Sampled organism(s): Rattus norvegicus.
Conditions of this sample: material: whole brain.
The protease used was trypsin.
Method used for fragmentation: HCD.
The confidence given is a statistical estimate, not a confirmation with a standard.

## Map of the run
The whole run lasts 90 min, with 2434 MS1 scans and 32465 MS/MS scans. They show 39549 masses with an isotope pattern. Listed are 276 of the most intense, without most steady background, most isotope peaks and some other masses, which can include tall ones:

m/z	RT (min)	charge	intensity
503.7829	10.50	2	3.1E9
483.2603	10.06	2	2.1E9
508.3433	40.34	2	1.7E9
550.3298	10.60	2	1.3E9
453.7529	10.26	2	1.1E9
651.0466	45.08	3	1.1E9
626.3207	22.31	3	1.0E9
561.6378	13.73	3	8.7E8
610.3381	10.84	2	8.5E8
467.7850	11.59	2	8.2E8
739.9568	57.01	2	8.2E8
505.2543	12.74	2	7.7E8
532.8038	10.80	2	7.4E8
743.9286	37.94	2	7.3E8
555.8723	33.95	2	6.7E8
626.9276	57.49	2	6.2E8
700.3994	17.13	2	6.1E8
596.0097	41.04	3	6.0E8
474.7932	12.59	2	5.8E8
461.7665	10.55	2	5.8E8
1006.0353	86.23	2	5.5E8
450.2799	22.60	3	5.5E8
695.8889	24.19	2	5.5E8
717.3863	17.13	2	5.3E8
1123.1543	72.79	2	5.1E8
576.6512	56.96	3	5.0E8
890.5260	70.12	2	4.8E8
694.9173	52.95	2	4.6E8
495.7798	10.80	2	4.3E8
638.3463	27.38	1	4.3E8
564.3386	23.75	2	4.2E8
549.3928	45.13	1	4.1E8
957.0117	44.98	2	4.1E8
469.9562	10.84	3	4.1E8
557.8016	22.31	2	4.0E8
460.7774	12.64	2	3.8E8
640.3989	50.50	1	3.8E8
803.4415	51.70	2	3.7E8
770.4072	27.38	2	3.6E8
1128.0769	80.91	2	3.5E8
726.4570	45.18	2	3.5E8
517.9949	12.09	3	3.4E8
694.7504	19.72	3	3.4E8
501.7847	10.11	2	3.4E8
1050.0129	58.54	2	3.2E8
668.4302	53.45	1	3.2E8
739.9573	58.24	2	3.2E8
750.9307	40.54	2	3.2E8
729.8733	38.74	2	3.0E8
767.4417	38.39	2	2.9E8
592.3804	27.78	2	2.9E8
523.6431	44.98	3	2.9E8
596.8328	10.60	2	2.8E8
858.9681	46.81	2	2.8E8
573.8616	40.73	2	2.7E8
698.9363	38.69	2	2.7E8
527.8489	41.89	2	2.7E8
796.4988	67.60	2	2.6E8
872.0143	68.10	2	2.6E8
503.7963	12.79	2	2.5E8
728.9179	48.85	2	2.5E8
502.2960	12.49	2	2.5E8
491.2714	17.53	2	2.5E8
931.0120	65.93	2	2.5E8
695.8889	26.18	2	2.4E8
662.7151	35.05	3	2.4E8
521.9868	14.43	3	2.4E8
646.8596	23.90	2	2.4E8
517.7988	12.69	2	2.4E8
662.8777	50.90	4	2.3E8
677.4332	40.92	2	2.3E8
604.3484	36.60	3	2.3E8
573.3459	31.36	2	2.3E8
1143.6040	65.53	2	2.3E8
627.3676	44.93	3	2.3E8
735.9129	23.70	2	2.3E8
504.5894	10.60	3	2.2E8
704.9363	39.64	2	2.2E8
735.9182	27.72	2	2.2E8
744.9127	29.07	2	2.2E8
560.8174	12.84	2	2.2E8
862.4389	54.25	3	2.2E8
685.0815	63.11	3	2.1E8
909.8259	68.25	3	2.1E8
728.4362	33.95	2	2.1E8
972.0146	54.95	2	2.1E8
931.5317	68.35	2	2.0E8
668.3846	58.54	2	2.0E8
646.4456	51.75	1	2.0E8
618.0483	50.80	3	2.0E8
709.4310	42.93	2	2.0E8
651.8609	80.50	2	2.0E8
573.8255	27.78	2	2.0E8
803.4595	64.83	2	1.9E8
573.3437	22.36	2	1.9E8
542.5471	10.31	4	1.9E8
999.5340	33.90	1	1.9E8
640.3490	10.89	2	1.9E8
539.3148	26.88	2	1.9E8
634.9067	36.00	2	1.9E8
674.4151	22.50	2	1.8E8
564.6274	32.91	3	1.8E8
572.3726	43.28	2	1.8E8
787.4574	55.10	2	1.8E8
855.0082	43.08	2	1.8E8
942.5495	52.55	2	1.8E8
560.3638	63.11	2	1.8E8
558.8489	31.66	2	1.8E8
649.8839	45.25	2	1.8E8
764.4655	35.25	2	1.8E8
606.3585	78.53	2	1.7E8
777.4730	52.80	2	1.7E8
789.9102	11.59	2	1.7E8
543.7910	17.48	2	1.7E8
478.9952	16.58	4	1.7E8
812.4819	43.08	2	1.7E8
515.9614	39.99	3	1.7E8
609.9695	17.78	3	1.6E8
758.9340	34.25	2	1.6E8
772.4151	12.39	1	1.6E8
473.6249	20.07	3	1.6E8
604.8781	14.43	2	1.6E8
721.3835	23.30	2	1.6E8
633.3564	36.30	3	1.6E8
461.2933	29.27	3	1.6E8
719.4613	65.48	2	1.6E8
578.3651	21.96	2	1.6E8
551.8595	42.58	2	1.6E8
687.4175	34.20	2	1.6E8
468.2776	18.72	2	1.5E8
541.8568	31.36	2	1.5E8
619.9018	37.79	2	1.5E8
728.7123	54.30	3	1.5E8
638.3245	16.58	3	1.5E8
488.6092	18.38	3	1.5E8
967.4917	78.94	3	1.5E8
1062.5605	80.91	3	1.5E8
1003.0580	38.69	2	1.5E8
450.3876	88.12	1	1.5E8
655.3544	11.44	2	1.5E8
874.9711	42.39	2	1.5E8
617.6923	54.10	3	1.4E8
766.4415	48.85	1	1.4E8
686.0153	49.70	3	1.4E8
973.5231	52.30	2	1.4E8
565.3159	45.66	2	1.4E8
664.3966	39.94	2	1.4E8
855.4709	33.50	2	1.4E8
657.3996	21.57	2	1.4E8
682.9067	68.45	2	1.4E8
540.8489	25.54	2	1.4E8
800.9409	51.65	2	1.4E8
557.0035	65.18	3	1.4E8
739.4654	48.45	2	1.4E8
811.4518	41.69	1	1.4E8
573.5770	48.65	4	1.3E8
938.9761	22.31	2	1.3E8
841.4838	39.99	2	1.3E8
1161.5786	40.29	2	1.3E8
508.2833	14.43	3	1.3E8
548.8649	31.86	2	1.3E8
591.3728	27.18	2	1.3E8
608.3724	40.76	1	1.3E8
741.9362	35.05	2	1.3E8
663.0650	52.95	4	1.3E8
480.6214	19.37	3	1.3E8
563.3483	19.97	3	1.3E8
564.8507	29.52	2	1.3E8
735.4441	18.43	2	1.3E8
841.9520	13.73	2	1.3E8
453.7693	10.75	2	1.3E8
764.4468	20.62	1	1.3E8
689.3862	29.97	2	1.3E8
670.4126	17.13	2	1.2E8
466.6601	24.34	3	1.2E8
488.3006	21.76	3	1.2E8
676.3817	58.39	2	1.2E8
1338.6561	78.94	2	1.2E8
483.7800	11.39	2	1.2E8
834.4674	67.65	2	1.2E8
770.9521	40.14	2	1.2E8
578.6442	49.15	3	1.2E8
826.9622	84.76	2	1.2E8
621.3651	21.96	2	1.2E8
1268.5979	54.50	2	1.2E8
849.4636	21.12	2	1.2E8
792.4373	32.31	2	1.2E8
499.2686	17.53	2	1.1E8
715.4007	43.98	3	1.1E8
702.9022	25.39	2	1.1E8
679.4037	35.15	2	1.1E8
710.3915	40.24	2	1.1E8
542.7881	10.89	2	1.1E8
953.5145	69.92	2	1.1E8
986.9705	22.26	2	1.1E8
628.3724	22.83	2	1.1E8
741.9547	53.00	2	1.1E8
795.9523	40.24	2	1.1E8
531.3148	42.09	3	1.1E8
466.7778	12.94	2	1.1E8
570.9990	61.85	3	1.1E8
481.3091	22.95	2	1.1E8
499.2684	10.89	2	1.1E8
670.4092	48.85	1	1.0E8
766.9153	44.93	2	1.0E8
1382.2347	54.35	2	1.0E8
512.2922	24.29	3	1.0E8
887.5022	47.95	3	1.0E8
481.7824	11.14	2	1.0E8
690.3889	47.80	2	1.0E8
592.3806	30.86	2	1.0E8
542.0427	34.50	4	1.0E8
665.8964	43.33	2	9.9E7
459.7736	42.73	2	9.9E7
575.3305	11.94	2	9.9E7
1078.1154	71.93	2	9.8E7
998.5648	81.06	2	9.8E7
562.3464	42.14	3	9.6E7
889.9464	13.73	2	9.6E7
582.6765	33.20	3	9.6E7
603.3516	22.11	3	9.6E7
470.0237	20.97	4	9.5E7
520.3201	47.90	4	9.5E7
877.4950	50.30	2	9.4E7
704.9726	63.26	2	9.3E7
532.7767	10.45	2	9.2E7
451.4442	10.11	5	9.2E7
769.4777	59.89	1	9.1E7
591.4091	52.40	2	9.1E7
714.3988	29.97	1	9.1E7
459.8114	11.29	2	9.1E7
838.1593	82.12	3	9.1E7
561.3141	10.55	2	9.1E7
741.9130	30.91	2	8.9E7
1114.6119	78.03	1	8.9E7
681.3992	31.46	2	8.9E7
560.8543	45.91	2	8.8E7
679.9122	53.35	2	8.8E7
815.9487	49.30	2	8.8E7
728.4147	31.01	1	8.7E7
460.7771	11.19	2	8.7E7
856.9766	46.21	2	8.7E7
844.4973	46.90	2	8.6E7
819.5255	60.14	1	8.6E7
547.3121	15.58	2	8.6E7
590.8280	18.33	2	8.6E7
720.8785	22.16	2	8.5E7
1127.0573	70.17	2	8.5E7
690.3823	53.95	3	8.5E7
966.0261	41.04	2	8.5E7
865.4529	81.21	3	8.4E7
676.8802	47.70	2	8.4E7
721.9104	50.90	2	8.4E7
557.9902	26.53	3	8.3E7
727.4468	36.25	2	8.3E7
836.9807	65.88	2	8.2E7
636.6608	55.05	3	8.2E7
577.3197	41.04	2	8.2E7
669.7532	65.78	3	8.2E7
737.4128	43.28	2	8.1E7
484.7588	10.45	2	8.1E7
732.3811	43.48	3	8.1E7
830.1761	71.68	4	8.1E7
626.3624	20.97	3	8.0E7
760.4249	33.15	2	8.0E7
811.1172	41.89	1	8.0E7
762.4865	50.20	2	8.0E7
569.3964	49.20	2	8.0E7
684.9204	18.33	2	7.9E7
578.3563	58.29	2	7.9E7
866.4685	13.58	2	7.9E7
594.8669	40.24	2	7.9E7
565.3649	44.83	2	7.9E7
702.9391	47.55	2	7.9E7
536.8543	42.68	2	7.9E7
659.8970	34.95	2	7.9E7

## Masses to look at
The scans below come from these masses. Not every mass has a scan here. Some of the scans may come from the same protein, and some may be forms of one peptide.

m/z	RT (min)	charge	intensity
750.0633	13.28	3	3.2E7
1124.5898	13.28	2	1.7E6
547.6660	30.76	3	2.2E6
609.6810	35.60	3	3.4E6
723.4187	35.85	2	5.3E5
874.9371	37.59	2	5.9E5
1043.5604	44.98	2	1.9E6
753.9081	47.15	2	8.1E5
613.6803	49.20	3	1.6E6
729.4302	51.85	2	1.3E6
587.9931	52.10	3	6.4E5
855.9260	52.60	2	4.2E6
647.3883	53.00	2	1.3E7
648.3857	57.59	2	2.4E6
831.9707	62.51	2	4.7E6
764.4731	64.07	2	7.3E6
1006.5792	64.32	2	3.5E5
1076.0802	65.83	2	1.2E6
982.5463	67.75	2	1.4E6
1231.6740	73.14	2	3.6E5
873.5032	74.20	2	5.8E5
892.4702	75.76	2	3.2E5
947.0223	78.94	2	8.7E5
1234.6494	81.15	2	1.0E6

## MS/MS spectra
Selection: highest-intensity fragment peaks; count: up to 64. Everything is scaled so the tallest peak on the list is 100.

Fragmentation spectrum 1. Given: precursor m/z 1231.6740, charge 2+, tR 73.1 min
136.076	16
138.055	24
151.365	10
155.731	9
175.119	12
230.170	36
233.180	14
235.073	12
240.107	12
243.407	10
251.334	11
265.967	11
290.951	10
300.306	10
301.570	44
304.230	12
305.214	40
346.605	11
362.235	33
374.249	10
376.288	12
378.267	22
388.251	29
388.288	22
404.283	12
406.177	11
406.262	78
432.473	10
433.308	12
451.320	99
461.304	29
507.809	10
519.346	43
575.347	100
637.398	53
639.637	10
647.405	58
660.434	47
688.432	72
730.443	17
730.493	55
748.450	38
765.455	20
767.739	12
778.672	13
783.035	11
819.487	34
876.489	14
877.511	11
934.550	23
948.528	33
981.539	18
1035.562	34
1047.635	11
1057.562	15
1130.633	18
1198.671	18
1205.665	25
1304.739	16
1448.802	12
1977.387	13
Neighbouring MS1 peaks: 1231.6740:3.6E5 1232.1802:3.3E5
ID: (tmtpro)-TIQTAESLGVTYEQWK(tmtpro)
Reliability: firm
Identified fragments:
Y immonium	136.08
cleaved tag	305.21
a1	378.27
b1	406.26
y1-H2O	433.31
y1	451.32
b2	519.35
y2	637.40
b3	647.41
b4-H2O	730.44
b4	748.45
y3	765.46
b5	819.49
y4-H2O	876.49
b6	948.53
b7	1035.56
y5	1057.56
b8-H2O	1130.63
b9	1205.67
b10	1304.74

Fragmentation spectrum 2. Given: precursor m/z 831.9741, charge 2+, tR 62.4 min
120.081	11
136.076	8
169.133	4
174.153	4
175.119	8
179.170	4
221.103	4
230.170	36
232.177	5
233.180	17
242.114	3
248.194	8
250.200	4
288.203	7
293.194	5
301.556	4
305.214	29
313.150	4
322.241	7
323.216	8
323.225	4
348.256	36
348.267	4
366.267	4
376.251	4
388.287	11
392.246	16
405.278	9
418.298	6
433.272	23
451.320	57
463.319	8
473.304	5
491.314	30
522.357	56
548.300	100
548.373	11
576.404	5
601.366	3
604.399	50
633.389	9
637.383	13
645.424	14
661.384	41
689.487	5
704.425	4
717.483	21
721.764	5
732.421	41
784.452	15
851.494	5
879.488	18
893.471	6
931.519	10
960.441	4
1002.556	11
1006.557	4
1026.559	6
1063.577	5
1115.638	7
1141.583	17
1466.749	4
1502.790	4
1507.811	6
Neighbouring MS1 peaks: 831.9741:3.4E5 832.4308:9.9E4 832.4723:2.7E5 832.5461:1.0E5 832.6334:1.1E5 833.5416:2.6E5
ID: (tmtpro)-QDIAFFDAK(tmtpro)
Reliability: firm
Identified fragments:
F immonium	120.08
cleaved tag	305.21
a1	405.28
b1	433.27
y1	451.32
y2	522.36
b2	548.30
a3	633.39
y3	637.38
b3	661.38
a4	704.43
b4	732.42
y4	784.45
a5	851.49
b5	879.49
y5	931.52
y6	1002.56
b6	1026.56
y7	1115.64
b7	1141.58

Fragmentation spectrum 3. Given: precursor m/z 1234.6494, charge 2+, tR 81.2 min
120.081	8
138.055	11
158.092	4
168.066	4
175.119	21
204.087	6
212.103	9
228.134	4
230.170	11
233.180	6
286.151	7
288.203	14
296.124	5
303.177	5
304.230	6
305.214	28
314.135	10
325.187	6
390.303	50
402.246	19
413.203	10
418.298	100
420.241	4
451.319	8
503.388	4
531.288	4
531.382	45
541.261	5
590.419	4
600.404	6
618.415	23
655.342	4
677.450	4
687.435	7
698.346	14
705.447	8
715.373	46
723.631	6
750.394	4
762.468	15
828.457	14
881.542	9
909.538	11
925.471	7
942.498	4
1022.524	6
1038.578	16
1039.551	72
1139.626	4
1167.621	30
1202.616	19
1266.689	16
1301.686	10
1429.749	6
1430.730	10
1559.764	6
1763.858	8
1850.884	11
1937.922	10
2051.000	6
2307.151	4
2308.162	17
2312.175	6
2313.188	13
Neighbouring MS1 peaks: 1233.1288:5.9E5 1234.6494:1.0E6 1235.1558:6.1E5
ID: (tmtpro)-LLSSGFEEVYPNLPSEVQR
Reliability: firm
Identified fragments:
F immonium	120.08
y1-NH3	158.09
y1	175.12
internal PN	212.10
internal NL	228.13
y2-NH3	286.15
internal PSE-H2O	296.12
y2	303.18
cleaved tag	305.21
internal PSE	314.14
internal PNL	325.19
a1	390.30
y3	402.25
internal PSEV	413.20
b1	418.30
a2	503.39
y4	531.29
b2	531.38
internal PSEVQ	541.26
a3	590.42
b3-H2O	600.40
b3	618.42
a4	677.45
b4-H2O	687.44
y6-NH3	698.35
b4	705.45
y6	715.37
b5	762.47
y7	828.46
a6	881.54
b6	909.54
y8-NH3	925.47
y8	942.50
y9-NH3	1022.52
b7	1038.58
y9	1039.55
a8	1139.63
b8	1167.62
y10	1202.62
b9	1266.69
y11	1301.69
b10	1429.75
y12	1430.73
y13	1559.76
y15	1763.86
y16	1850.88
y17	1937.92
y18	2051.00

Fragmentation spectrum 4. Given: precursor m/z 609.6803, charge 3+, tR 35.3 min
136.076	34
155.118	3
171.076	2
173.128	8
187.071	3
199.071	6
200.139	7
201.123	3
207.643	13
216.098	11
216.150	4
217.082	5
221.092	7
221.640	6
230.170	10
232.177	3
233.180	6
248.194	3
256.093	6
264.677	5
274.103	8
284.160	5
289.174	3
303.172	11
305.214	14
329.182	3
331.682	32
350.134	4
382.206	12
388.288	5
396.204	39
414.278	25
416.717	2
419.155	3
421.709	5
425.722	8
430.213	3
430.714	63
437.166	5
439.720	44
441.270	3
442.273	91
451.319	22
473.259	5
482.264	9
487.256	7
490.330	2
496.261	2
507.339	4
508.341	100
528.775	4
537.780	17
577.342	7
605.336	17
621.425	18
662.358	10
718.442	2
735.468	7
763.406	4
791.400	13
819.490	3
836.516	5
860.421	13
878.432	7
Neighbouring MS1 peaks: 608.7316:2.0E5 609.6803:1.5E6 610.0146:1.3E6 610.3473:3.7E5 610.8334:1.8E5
ID: (tmtpro)-HYGESITNIGK(tmtpro)
Reliability: firm
Identified fragments:
Y immonium	136.08
internal SI-CO	173.13
internal GE	187.07
internal ES-H2O	199.07
internal SI	201.12
internal TN	216.10
internal ES	217.08
internal YG	221.09
b1^2+	221.64
internal GES-H2O	256.09
internal GES	274.10
b2^2+	303.17
cleaved tag	305.21
internal ITN	329.18
b3^2+	331.68
internal YGE	350.13
b4^2+	396.20
a1	414.28
b5-H2O^2+	430.71
internal YGES	437.17
b5^2+	439.72
b1	442.27
y1	451.32
b6-H2O^2+	487.26
y2-H2O	490.33
b6^2+	496.26
y2	508.34
b7-H2O^2+	537.78
a2	577.34
b2	605.34
y3	621.43
b3	662.36
y4-NH3	718.44
y4	735.47
a4	763.41
b4	791.40
y5-NH3	819.49
y5	836.52
b5-H2O	860.42
b5	878.43

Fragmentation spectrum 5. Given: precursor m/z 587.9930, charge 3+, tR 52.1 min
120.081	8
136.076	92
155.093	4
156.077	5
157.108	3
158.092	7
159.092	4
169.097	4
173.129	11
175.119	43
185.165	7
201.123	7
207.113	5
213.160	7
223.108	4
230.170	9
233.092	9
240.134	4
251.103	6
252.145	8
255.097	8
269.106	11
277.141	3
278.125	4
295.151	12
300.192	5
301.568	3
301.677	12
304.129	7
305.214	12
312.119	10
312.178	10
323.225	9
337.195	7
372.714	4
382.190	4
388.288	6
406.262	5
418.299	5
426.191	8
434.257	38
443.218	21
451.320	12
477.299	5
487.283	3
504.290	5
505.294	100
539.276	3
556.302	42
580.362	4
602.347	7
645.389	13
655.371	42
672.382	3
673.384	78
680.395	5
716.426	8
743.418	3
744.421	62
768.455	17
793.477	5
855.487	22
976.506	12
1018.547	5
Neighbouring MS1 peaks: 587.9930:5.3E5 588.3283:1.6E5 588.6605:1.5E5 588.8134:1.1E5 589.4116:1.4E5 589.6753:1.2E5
ID: (tmtpro)-EAPAAYSLVIMHR
Reliability: firm
Identified fragments:
Y immonium	136.08
y1-H2O	157.11
y1-NH3	158.09
internal AP	169.10
internal SL-CO	173.13
y1	175.12
internal LV-CO	185.17
internal SL	201.12
internal LV	213.16
internal YS-CO	223.11
internal YS-H2O	233.09
internal APA	240.13
internal YS	251.10
internal MH	269.11
y2-NH3	295.15
internal SLV	300.19
cleaved tag	305.21
y2	312.18
internal IMH	382.19
a1	406.26
y3-NH3	426.19
b1	434.26
y3	443.22
a2	477.30
b2-H2O	487.28
b2	505.29
y4-NH3	539.28
y4	556.30
b3	602.35
a4	645.39
y5	655.37
b4	673.38
a5	716.43
b5	744.42
y6	768.46
y7	855.49
b7-H2O	976.51
y8	1018.55

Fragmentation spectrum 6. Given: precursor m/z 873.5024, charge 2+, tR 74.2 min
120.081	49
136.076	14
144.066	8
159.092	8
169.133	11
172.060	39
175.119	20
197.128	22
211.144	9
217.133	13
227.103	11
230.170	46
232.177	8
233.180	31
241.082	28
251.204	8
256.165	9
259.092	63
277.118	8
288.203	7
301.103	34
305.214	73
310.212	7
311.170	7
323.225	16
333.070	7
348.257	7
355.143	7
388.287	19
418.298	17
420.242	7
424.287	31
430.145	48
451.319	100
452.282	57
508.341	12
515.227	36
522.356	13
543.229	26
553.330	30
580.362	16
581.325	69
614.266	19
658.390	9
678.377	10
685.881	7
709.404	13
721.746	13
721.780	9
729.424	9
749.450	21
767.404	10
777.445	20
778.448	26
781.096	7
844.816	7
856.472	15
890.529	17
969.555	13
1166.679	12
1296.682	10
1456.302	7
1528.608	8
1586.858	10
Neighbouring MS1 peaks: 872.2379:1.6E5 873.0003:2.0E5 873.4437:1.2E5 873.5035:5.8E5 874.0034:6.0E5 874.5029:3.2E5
ID: (tmtpro)-FEPVLFEEK(tmtpro)
Reliability: firm
Identified fragments:
F immonium	120.08
cleaved tag	305.21
internal PVL	310.21
a1	424.29
y1	451.32
b1	452.28
a2	553.33
y2	580.36
b2	581.33
b3	678.38
y3	709.40
a4	749.45
b4	777.45
y4	856.47
b5	890.53
y5	969.56

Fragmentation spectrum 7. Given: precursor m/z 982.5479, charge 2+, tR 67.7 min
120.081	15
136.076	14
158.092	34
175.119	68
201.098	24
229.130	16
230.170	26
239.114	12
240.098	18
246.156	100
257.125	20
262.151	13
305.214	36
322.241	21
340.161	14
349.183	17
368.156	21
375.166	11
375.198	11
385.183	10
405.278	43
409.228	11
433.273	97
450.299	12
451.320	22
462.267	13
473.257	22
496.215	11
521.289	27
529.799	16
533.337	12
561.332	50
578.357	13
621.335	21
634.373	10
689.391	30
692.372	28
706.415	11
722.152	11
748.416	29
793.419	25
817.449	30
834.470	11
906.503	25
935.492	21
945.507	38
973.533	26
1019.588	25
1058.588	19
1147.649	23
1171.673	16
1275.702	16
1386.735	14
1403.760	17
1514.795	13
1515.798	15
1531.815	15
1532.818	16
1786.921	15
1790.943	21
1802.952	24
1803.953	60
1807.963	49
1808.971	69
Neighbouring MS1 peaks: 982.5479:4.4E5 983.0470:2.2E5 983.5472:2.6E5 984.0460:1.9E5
ID: (tmtpro)-QQQQQLLTAFVEAR
Reliability: firm
Identified fragments:
F immonium	120.08
y1-NH3	158.09
y1	175.12
y2-NH3	229.13
y2	246.16
internal QQ	257.13
cleaved tag	305.21
y3	375.20
internal QQQ	385.18
a1	405.28
b1	433.27
a2	533.34
b2	561.33
y5	621.34
b3	689.39
y6	692.37
y7	793.42
b4	817.45
y8	906.50
b5	945.51
precursor-H2O^2+	973.53
y9	1019.59
b6	1058.59
y10	1147.65
b7	1171.67
y11	1275.70
y12-NH3	1386.74
y12	1403.76
y13-NH3	1514.80
y13-NH3 iso1	1515.80
y13	1531.82
y13 iso1	1532.82

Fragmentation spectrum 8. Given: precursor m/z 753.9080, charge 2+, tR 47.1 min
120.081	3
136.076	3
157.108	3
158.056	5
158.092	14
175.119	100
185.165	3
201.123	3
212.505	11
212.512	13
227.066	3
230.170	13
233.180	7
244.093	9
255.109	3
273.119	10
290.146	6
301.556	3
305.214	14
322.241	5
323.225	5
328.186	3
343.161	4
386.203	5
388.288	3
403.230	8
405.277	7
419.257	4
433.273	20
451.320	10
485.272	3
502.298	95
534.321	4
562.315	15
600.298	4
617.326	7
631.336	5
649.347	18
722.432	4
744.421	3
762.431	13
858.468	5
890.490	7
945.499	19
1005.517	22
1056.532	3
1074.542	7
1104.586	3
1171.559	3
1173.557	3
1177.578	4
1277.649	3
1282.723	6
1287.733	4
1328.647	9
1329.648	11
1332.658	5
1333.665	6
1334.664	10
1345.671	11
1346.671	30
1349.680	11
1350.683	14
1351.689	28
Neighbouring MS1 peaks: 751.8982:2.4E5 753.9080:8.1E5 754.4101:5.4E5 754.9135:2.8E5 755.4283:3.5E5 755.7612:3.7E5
ID: (tmtpro)-QESLQDVLDR
Reliability: firm
Identified fragments:
y1-H2O	157.11
y1-NH3	158.09
y1	175.12
internal SL	201.12
internal QD	244.09
y2-NH3	273.12
y2	290.15
cleaved tag	305.21
internal DVL	328.19
internal QDV	343.16
y3-NH3	386.20
y3	403.23
a1	405.28
b1	433.27
y4-NH3	485.27
y4	502.30
a2	534.32
b2	562.32
y5-NH3	600.30
y5	617.33
b3-H2O	631.34
b3	649.35
b4-H2O	744.42
b4	762.43
y7	858.47
b5	890.49
y8	945.50
b6	1005.52
y9-H2O	1056.53
y9	1074.54
b7	1104.59

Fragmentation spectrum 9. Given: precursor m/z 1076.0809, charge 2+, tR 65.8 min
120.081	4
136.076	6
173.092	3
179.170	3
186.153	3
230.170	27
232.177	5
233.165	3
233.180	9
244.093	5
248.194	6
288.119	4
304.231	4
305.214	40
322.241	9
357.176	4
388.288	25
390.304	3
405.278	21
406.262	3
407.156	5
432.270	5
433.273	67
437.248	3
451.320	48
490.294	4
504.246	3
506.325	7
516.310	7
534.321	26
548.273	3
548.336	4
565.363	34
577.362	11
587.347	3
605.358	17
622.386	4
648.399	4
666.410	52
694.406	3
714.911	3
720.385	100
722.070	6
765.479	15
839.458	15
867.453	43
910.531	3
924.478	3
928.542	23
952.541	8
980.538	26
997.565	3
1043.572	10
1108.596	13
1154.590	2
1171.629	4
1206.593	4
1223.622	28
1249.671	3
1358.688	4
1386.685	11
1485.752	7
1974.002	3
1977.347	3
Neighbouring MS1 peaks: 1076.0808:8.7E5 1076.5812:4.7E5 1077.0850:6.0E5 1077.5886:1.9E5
ID: (tmtpro)-QTADFLQDYVTNK(tmtpro)
Reliability: firm
Identified fragments:
F immonium	120.08
Y immonium	136.08
internal TA	173.09
internal QD	244.09
internal TAD	288.12
cleaved tag	305.21
internal LQD	357.18
a1	405.28
internal QDY	407.16
b1	433.27
y1	451.32
internal DFLQ	504.25
a2	506.33
b2-H2O	516.31
b2	534.32
y2-NH3	548.34
y2	565.36
a3	577.36
b3-H2O	587.35
b3	605.36
y3-H2O	648.40
y3	666.41
b4	720.39
y4	765.48
a5	839.46
b5	867.45
y5-H2O	910.53
y5	928.54
a6	952.54
b6	980.54
y6	1043.57
b7	1108.60
y7	1171.63
b8-NH3	1206.59
b8	1223.62
a9	1358.69
b9	1386.69
b10	1485.75

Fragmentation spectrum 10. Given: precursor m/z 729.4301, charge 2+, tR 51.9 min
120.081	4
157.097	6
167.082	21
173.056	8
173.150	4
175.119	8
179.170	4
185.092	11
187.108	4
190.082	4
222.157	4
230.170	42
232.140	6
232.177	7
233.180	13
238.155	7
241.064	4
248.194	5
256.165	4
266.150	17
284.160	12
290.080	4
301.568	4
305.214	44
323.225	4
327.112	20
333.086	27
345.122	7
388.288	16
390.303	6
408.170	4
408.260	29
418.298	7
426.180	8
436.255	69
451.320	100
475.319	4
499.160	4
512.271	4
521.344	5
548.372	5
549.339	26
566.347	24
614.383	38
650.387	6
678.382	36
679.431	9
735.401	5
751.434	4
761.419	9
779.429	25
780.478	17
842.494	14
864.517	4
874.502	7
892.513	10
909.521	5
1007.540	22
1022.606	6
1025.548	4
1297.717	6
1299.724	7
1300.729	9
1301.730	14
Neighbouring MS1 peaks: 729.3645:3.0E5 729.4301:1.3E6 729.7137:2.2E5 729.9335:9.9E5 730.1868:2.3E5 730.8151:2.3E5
ID: (tmtpro)-MLETIDK(tmtpro)
Reliability: firm
Identified fragments:
cleaved tag	305.21
a1	408.26
b1	436.26
y1	451.32
a2	521.34
b2	549.34
y2	566.35
a3	650.39
b3	678.38
y3	679.43
a4	751.43
b4-H2O	761.42
b4	779.43
y4	780.48
a5	864.52
b5-H2O	874.50
b5	892.51
y5	909.52
b6	1007.54
y6	1022.61

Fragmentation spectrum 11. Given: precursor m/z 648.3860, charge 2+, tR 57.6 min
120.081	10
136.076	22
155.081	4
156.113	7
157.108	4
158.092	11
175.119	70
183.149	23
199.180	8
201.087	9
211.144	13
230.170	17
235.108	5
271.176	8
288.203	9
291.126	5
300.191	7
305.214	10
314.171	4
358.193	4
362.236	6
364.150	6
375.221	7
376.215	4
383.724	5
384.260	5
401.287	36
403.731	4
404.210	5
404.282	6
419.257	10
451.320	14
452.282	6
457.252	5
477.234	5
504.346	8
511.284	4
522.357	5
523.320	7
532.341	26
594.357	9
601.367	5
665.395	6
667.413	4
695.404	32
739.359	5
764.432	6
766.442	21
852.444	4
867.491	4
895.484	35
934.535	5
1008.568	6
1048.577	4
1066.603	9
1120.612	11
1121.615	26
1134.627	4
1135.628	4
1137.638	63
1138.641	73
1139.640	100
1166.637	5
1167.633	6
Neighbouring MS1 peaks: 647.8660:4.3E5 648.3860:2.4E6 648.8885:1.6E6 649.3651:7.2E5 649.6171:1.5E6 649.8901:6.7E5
ID: (tmtpro)-GGLYAELIR
Reliability: firm
Identified fragments:
Y immonium	136.08
y1-H2O	157.11
y1-NH3	158.09
y1	175.12
y2-NH3	271.18
y2	288.20
cleaved tag	305.21
internal AEL	314.17
b1	362.24
internal YAE	364.15
y3-NH3	384.26
y3	401.29
b2	419.26
internal LYAE	477.23
a3	504.35
b3	532.34
y5	601.37
a4	667.41
b4	695.40
y6	764.43
b5	766.44
a6	867.49
b6	895.48
y8	934.54
b7	1008.57

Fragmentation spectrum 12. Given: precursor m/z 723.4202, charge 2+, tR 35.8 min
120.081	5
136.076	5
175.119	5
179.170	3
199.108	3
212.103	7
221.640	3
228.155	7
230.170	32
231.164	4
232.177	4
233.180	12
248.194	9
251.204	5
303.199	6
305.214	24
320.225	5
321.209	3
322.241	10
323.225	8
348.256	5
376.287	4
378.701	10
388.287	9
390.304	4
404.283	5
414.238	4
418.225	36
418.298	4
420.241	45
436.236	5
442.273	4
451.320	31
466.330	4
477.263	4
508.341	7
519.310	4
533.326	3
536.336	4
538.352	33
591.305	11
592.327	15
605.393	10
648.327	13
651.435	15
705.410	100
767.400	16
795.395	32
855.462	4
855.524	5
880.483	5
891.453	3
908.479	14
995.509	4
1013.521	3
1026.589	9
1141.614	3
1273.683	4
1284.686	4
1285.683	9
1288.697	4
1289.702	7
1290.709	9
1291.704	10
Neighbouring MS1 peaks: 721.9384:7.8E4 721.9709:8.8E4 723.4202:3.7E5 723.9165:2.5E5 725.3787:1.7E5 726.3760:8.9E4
ID: (tmtpro)-DGNGFISK(tmtpro)
Reliability: tentative
Also possible: (tmtpro)-DGNGFLSK(tmtpro) (tentative)
Identified fragments (top candidate):
F immonium	120.08
cleaved tag	305.21
b1	420.24
y1	451.32
b2	477.26
y2	538.35
b3	591.31
b4	648.33
y3	651.44
a5	767.40
b5	795.40
y5	855.52
a6	880.48
b6-NH3	891.45
b6	908.48
b7	995.51
y7	1026.59

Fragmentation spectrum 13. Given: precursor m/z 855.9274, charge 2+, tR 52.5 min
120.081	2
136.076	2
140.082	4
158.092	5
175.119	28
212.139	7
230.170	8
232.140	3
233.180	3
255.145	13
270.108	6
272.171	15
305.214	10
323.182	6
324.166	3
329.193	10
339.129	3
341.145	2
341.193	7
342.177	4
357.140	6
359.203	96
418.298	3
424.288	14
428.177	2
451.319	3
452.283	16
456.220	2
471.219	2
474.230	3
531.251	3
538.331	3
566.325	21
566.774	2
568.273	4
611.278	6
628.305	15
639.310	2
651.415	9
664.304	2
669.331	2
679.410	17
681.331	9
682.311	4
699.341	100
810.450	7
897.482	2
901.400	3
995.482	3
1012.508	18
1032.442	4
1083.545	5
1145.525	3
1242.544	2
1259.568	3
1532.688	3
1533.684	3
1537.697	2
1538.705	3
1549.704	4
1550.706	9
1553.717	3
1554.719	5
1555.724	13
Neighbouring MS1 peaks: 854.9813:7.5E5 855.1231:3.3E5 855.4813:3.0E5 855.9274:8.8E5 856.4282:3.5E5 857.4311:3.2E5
ID: (tmtpro)-FNLMSDAPGDSPR
Reliability: firm
Identified fragments:
F immonium	120.08
y1-NH3	158.09
y1	175.12
y2-NH3	255.15
internal PGD	270.11
y2	272.17
cleaved tag	305.21
internal DAPG	341.15
y3-H2O	341.19
y3-NH3	342.18
internal PGDS	357.14
y3	359.20
a1	424.29
b1	452.28
y4-H2O	456.22
y4	474.23
y5	531.25
a2	538.33
b2	566.33
y6-NH3	611.28
y6	628.31
a3	651.42
b3	679.41
y7-H2O	681.33
y7-NH3	682.31
y7	699.34
b4	810.45
b5	897.48
y9	901.40
b6-NH3	995.48
b6	1012.51
y10	1032.44
b7	1083.55
y11	1145.53
y12-NH3	1242.54
y12	1259.57

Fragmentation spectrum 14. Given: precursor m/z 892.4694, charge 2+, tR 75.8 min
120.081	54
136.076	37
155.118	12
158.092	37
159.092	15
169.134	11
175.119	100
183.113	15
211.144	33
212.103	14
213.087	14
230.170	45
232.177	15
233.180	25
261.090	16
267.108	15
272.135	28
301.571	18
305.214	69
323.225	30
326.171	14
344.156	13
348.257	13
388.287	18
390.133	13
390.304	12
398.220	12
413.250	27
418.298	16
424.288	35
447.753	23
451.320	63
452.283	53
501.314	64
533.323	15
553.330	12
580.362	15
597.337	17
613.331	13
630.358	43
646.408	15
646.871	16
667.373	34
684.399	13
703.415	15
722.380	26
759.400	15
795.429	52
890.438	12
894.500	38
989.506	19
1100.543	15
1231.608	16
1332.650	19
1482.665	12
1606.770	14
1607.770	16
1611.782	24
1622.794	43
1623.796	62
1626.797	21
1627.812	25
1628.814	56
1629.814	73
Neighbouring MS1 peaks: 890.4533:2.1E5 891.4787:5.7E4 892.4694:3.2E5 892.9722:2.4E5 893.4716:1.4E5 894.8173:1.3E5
ID: (tmtpro)-FTNQVMEEVLNR
Reliability: firm
Identified fragments:
F immonium	120.08
y1-NH3	158.09
y1	175.12
y2-NH3	272.14
cleaved tag	305.21
internal TNQ	344.16
internal MEE	390.13
a1	424.29
b1	452.28
y4	501.31
b2	553.33
y5-NH3	613.33
y5	630.36
b3	667.37
y6	759.40
b4	795.43
y7	890.44
b5	894.50
y8	989.51
y9-NH3	1100.54
y10	1231.61
y11	1332.65

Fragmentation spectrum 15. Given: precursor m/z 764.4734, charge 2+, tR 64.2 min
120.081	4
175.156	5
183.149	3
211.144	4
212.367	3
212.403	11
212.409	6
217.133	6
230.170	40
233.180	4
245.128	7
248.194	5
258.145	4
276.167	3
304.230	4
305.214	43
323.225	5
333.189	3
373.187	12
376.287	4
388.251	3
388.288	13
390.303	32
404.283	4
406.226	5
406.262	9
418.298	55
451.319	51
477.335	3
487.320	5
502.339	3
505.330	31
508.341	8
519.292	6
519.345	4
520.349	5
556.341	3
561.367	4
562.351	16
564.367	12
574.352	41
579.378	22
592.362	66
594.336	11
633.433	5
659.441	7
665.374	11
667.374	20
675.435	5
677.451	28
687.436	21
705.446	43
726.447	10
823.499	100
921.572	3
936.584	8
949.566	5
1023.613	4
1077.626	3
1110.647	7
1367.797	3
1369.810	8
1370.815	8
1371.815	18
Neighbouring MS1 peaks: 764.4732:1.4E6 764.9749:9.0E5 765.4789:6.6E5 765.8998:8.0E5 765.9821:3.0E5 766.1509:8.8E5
ID: (tmtpro)-LSSLPFQK(tmtpro)
Reliability: firm
Identified fragments:
F immonium	120.08
internal LP-CO	183.15
internal LP	211.14
internal PF-CO	217.13
internal PF	245.13
cleaved tag	305.21
internal PFQ	373.19
a1	390.30
b1	418.30
y1	451.32
a2	477.34
b2-H2O	487.32
b2	505.33
y2-H2O	561.37
y2-NH3	562.35
a3	564.37
b3-H2O	574.35
y2	579.38
b3	592.36
a4	677.45
b4-H2O	687.44
b4	705.45
y3	726.45
y4	823.50
a6	921.57
y5	936.58
b6	949.57
y6	1023.61
b7	1077.63
y7	1110.65

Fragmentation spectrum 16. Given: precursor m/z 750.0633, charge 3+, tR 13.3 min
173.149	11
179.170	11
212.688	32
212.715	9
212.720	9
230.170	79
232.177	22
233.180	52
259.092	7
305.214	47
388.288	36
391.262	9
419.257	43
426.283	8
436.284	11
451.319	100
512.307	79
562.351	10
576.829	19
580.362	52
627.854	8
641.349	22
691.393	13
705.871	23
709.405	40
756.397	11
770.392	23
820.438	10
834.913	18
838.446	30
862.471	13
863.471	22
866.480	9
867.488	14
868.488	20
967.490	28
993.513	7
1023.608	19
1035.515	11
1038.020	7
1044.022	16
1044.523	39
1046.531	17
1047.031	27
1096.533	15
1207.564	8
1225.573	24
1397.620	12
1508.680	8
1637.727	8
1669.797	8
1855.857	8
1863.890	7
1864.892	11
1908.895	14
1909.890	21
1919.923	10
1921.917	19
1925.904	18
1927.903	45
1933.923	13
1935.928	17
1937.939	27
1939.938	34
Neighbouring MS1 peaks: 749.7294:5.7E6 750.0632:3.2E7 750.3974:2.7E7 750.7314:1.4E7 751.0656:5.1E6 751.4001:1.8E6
ID: (tmtpro)-NK(tmtpro)GDEEEEEEK(tmtpro)
Reliability: firm
Identified fragments:
internal EE	259.09
cleaved tag	305.21
a1	391.26
b1	419.26
b2^2+	426.28
y1	451.32
b4^2+	512.31
y2-H2O	562.35
b5^2+	576.83
y2	580.36
b6^2+	641.35
y3-H2O	691.39
b7^2+	705.87
y3	709.41
b8^2+	770.39
y4-H2O	820.44
b9^2+	834.91
y4	838.45
y5	967.49
b4	1023.61
y6	1096.53
y7-H2O	1207.56
y7	1225.57
y9	1397.62

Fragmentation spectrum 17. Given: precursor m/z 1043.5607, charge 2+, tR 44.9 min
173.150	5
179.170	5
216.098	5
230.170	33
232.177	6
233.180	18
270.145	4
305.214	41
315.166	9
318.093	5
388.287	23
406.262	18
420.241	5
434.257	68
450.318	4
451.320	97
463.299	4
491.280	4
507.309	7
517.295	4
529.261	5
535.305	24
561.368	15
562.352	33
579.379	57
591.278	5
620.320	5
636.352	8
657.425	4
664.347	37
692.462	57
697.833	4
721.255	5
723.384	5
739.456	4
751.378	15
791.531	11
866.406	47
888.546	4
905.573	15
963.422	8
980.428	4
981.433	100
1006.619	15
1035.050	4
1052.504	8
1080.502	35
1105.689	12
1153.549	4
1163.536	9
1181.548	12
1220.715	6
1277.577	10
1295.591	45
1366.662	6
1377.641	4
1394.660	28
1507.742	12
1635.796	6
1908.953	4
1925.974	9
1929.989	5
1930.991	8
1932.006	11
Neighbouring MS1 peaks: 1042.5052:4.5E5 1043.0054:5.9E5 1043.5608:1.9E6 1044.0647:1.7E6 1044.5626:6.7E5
ID: (tmtpro)-ETESDDVTNVIQK(tmtpro)
Reliability: firm
Identified fragments:
internal TN	216.10
cleaved tag	305.21
internal VTN	315.17
internal SDD	318.09
a1	406.26
b1	434.26
y1	451.32
a2	507.31
b2-H2O	517.30
b2	535.31
y2-H2O	561.37
y2-NH3	562.35
y2	579.38
a3	636.35
b3	664.35
y3	692.46
a4	723.38
b4	751.38
y4	791.53
b5	866.41
y5-NH3	888.55
y5	905.57
b6-H2O	963.42
b6	981.43
y6	1006.62
precursor-NH3^2+	1035.05
a7	1052.50
b7	1080.50
y7	1105.69
a8	1153.55
b8-H2O	1163.54
b8	1181.55
y8	1220.72
b9-H2O	1277.58
b9	1295.59
a10	1366.66
b10-NH3	1377.64
b10	1394.66
b11	1507.74
b12	1635.80

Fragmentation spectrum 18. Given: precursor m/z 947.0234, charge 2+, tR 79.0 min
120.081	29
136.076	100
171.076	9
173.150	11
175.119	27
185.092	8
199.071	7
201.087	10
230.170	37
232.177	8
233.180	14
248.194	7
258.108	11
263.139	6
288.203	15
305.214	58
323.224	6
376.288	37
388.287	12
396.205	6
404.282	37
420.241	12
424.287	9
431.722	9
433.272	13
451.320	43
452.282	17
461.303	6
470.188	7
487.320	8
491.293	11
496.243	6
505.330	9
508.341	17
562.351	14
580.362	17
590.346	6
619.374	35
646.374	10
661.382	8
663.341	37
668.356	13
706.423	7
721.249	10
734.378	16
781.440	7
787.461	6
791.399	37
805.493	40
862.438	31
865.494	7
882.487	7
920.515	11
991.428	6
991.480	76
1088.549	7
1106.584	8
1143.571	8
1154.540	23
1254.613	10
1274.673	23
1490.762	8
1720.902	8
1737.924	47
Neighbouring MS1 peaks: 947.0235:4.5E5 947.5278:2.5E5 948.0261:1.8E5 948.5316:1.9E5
ID: (tmtpro)-VTNPAGEDVASIFLR
Reliability: firm
Identified fragments:
F immonium	120.08
y1	175.12
internal AGE	258.11
y2	288.20
cleaved tag	305.21
a1	376.29
b1	404.28
internal PAGED	470.19
b2-H2O	487.32
b2	505.33
b3	619.37
y6	706.42
b5	787.46
y7	805.49
y8	920.52
b8	1088.55
y10	1106.58
y12	1274.67

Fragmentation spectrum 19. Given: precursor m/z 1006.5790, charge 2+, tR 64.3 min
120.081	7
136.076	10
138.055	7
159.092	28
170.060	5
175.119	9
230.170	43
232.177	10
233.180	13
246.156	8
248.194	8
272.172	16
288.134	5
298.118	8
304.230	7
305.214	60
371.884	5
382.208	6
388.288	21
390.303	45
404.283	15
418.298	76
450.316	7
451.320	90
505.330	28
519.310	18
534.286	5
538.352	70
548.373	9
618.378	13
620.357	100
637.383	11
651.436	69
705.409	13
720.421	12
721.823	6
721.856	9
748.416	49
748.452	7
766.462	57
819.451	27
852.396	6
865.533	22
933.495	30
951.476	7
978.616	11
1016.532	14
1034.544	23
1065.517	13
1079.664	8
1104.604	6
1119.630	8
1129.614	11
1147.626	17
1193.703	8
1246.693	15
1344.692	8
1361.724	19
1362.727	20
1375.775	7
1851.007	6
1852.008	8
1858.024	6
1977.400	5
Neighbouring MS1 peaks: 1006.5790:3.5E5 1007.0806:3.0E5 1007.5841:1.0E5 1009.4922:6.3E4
ID: (tmtpro)-LSDQANTLVDLSK(tmtpro)
Reliability: firm
Identified fragments:
cleaved tag	305.21
a1	390.30
b1	418.30
y1	451.32
b2	505.33
y2	538.35
b3	620.36
y3	651.44
a4	720.42
b4	748.42
y4-H2O	748.45
y4	766.46
b5	819.45
y5	865.53
b6	933.50
y6	978.62
b7-H2O	1016.53
b7	1034.54
y7	1079.66
a8	1119.63
b8-H2O	1129.61
b8	1147.63
y8	1193.70
b9	1246.69
b10-NH3	1344.69
b10	1361.72
b10 iso1	1362.73
y10-NH3	1375.78

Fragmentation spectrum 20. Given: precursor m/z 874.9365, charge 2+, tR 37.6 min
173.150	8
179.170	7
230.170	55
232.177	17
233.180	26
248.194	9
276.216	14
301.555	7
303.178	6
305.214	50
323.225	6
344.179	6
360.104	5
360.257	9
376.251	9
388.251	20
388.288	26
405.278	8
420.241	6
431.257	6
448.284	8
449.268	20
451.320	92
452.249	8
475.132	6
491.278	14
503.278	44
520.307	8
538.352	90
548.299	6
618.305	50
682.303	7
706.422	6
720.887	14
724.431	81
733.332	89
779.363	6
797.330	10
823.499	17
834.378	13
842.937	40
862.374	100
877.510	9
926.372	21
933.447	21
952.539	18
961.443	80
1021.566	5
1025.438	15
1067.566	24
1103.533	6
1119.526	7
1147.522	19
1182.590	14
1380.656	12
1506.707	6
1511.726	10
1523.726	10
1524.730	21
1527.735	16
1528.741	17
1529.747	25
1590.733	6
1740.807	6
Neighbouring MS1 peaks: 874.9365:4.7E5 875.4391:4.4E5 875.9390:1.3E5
ID: (tmtpro)-M(ox)DDDEVWSK(tmtpro)
Reliability: firm
Identified fragments:
cleaved tag	305.21
internal DDE	360.10
y1	451.32
b1	452.25
internal DDDE	475.13
b2-CH4SO	503.28
y2	538.35
b3-CH4SO	618.31
b3	682.30
y3-H2O	706.42
y3	724.43
b4-CH4SO	733.33
b4	797.33
y4	823.50
precursor-CH4SO^2+	842.94
b5-CH4SO	862.37
b5	926.37
y5	952.54
b6-CH4SO	961.44
b6	1025.44
y6	1067.57
b7-CH4SO	1147.52
y7	1182.59

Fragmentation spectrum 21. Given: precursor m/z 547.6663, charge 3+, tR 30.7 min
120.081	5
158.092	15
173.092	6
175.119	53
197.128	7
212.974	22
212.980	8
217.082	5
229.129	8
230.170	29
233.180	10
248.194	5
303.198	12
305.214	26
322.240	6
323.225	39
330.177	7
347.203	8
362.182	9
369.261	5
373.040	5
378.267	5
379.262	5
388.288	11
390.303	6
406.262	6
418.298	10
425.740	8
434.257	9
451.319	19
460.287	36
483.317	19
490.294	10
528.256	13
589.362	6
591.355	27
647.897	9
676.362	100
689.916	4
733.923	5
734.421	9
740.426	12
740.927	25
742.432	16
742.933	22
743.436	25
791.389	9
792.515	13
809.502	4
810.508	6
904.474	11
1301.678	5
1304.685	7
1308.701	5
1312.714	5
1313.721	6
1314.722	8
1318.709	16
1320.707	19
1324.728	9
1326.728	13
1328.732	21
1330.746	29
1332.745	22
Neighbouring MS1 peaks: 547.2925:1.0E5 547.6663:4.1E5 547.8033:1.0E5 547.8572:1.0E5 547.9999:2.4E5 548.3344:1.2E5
ID: (tmtpro)-K(tmtpro)LDSELTAR
Reliability: firm
Identified fragments:
y1-NH3	158.09
y1	175.12
y2-NH3	229.13
cleaved tag	305.21
y3-NH3	330.18
y3	347.20
b1^2+	369.26
y4	460.29
b3^2+	483.32
b5^2+	591.36
b6^2+	647.90
y6	676.36
y7	791.39
y8	904.47

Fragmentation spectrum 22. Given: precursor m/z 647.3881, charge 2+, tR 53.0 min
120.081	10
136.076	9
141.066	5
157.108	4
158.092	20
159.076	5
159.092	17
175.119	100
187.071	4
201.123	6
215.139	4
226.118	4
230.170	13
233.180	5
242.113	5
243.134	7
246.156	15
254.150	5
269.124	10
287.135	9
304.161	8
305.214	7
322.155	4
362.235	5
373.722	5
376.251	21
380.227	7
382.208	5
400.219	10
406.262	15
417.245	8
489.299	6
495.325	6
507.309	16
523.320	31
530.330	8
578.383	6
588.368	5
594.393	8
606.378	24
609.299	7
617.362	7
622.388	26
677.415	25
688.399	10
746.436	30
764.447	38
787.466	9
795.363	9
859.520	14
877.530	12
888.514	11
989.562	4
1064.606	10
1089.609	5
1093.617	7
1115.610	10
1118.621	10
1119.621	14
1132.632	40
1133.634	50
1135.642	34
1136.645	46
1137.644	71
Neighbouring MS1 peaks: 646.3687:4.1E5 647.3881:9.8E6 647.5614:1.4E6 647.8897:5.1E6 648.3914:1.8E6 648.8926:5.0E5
ID: (tmtpro)-TTVASLLER
Reliability: firm
Identified fragments:
internal AS-H2O	141.07
y1-H2O	157.11
y1-NH3	158.09
internal AS	159.08
y1	175.12
internal TV	201.12
internal LE-CO	215.14
internal LE	243.13
y2-NH3	287.14
y2	304.16
cleaved tag	305.21
y3-NH3	400.22
b1	406.26
y3	417.25
b2-H2O	489.30
b2	507.31
y4	530.33
a3	578.38
b3-H2O	588.37
b3	606.38
y5	617.36
b4	677.42
y6	688.40
b5-H2O	746.44
b5	764.45
y7	787.47
b6-H2O	859.52
b6	877.53
y8	888.51

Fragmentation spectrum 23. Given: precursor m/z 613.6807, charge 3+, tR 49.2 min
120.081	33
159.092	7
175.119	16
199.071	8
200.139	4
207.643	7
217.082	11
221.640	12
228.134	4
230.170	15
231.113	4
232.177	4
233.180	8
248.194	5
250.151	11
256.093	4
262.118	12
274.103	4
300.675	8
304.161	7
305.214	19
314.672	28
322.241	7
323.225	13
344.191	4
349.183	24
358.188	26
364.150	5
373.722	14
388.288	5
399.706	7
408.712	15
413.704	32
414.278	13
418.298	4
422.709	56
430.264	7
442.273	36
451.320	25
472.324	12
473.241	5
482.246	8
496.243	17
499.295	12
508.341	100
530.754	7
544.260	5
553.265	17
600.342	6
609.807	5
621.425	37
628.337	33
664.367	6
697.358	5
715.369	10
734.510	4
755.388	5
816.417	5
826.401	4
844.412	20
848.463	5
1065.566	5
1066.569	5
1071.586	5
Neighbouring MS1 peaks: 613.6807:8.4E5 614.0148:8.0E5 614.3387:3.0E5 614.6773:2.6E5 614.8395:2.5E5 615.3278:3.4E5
ID: (tmtpro)-HGESEFNLLGK(tmtpro)
Reliability: firm
Identified fragments:
F immonium	120.08
internal ES-H2O	199.07
internal NL-CO	200.14
internal ES	217.08
b1^2+	221.64
internal NL	228.13
b2^2+	250.15
internal GES-H2O	256.09
internal FN	262.12
internal GES	274.10
cleaved tag	305.21
b3^2+	314.67
b4-H2O^2+	349.18
b4^2+	358.19
internal SEF	364.15
b5-H2O^2+	413.70
a1	414.28
b5^2+	422.71
b1	442.27
y1	451.32
b6^2+	496.24
b2	499.30
y2	508.34
b7-H2O^2+	544.26
b7^2+	553.27
a3	600.34
b8^2+	609.81
y3	621.43
b3	628.34
b4-H2O	697.36
b4	715.37
y4	734.51
a5	816.42
b5-H2O	826.40
b5	844.41

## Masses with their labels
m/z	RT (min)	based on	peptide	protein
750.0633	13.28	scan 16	(tmtpro)-NK(tmtpro)GDEEEEEEK(tmtpro)	Canx
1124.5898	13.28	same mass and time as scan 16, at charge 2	(tmtpro)-NK(tmtpro)GDEEEEEEK(tmtpro)	Canx
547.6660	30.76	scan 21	(tmtpro)-K(tmtpro)LDSELTAR	Diaph1
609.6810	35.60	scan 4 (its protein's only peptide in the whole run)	(tmtpro)-HYGESITNIGK(tmtpro)	Ddhd1 (rests on one peptide)
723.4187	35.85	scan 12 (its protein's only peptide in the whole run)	(tmtpro)-DGNGFISK(tmtpro) (I or L uncertain)	Duox2 (or a close relative) (rests on one peptide)
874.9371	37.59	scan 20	(tmtpro)-M(ox)DDDEVWSK(tmtpro)	Grm5
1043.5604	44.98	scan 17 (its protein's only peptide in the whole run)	(tmtpro)-ETESDDVTNVIQK(tmtpro)	Ipo8 (rests on one peptide)
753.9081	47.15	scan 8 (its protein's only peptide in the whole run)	(tmtpro)-QESLQDVLDR	Ep400 (rests on one peptide)
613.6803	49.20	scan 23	(tmtpro)-HGESEFNLLGK(tmtpro)	Pfkfb2
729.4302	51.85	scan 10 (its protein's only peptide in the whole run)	(tmtpro)-MLETIDK(tmtpro)	Mpdz (rests on one peptide)
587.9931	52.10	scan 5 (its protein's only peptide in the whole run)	(tmtpro)-EAPAAYSLVIMHR	Ppat (rests on one peptide)
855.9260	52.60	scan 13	(tmtpro)-FNLMSDAPGDSPR	Pcdh1
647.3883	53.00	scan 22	(tmtpro)-TTVASLLER	Abcb8
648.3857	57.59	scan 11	(tmtpro)-GGLYAELIR	Abcb8
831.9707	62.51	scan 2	(tmtpro)-QDIAFFDAK(tmtpro)	Abcb8
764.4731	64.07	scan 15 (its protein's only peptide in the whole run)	(tmtpro)-LSSLPFQK(tmtpro)	Nutf2 (rests on one peptide)
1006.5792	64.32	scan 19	(tmtpro)-LSDQANTLVDLSK(tmtpro)	Kcnn3
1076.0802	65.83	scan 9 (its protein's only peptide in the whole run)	(tmtpro)-QTADFLQDYVTNK(tmtpro)	Akap8l (rests on one peptide)
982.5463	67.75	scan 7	(tmtpro)-QQQQQLLTAFVEAR	Kcnn3
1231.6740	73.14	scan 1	(tmtpro)-TIQTAESLGVTYEQWK(tmtpro)	Pfkfb2
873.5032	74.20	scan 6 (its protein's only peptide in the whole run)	(tmtpro)-FEPVLFEEK(tmtpro)	Kcnj12 (rests on one peptide)
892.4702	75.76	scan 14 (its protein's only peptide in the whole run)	(tmtpro)-FTNQVMEEVLNR	Mroh1 (rests on one peptide)
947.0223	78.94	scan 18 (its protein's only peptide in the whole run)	(tmtpro)-VTNPAGEDVASIFLR	Mybpc2 (rests on one peptide)
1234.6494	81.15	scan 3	(tmtpro)-LLSSGFEEVYPNLPSEVQR	a variant or close relative of Ipo5

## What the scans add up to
- Scans 1 and 23: 2 peptides of 6-phosphofructo-2-kinase/fructose-2,6-bisphosphatase 2 (Pfkfb2, Q9JJH5). These scans cover residues 260-270 and 310-325 of its 557 residues.
- Scans 2, 11 and 22: 3 peptides of Mitochondrial potassium channel ATP-binding subunit (Abcb8, Q5RKI8). These scans cover residues 220-228, 496-504 and 682-690 of its 714 residues.
- Scans 7 and 19: 2 peptides of Small conductance calcium-activated potassium channel protein 3 (Kcnn3, P70605). These scans cover residues 622-634 and 684-697 of its 732 residues.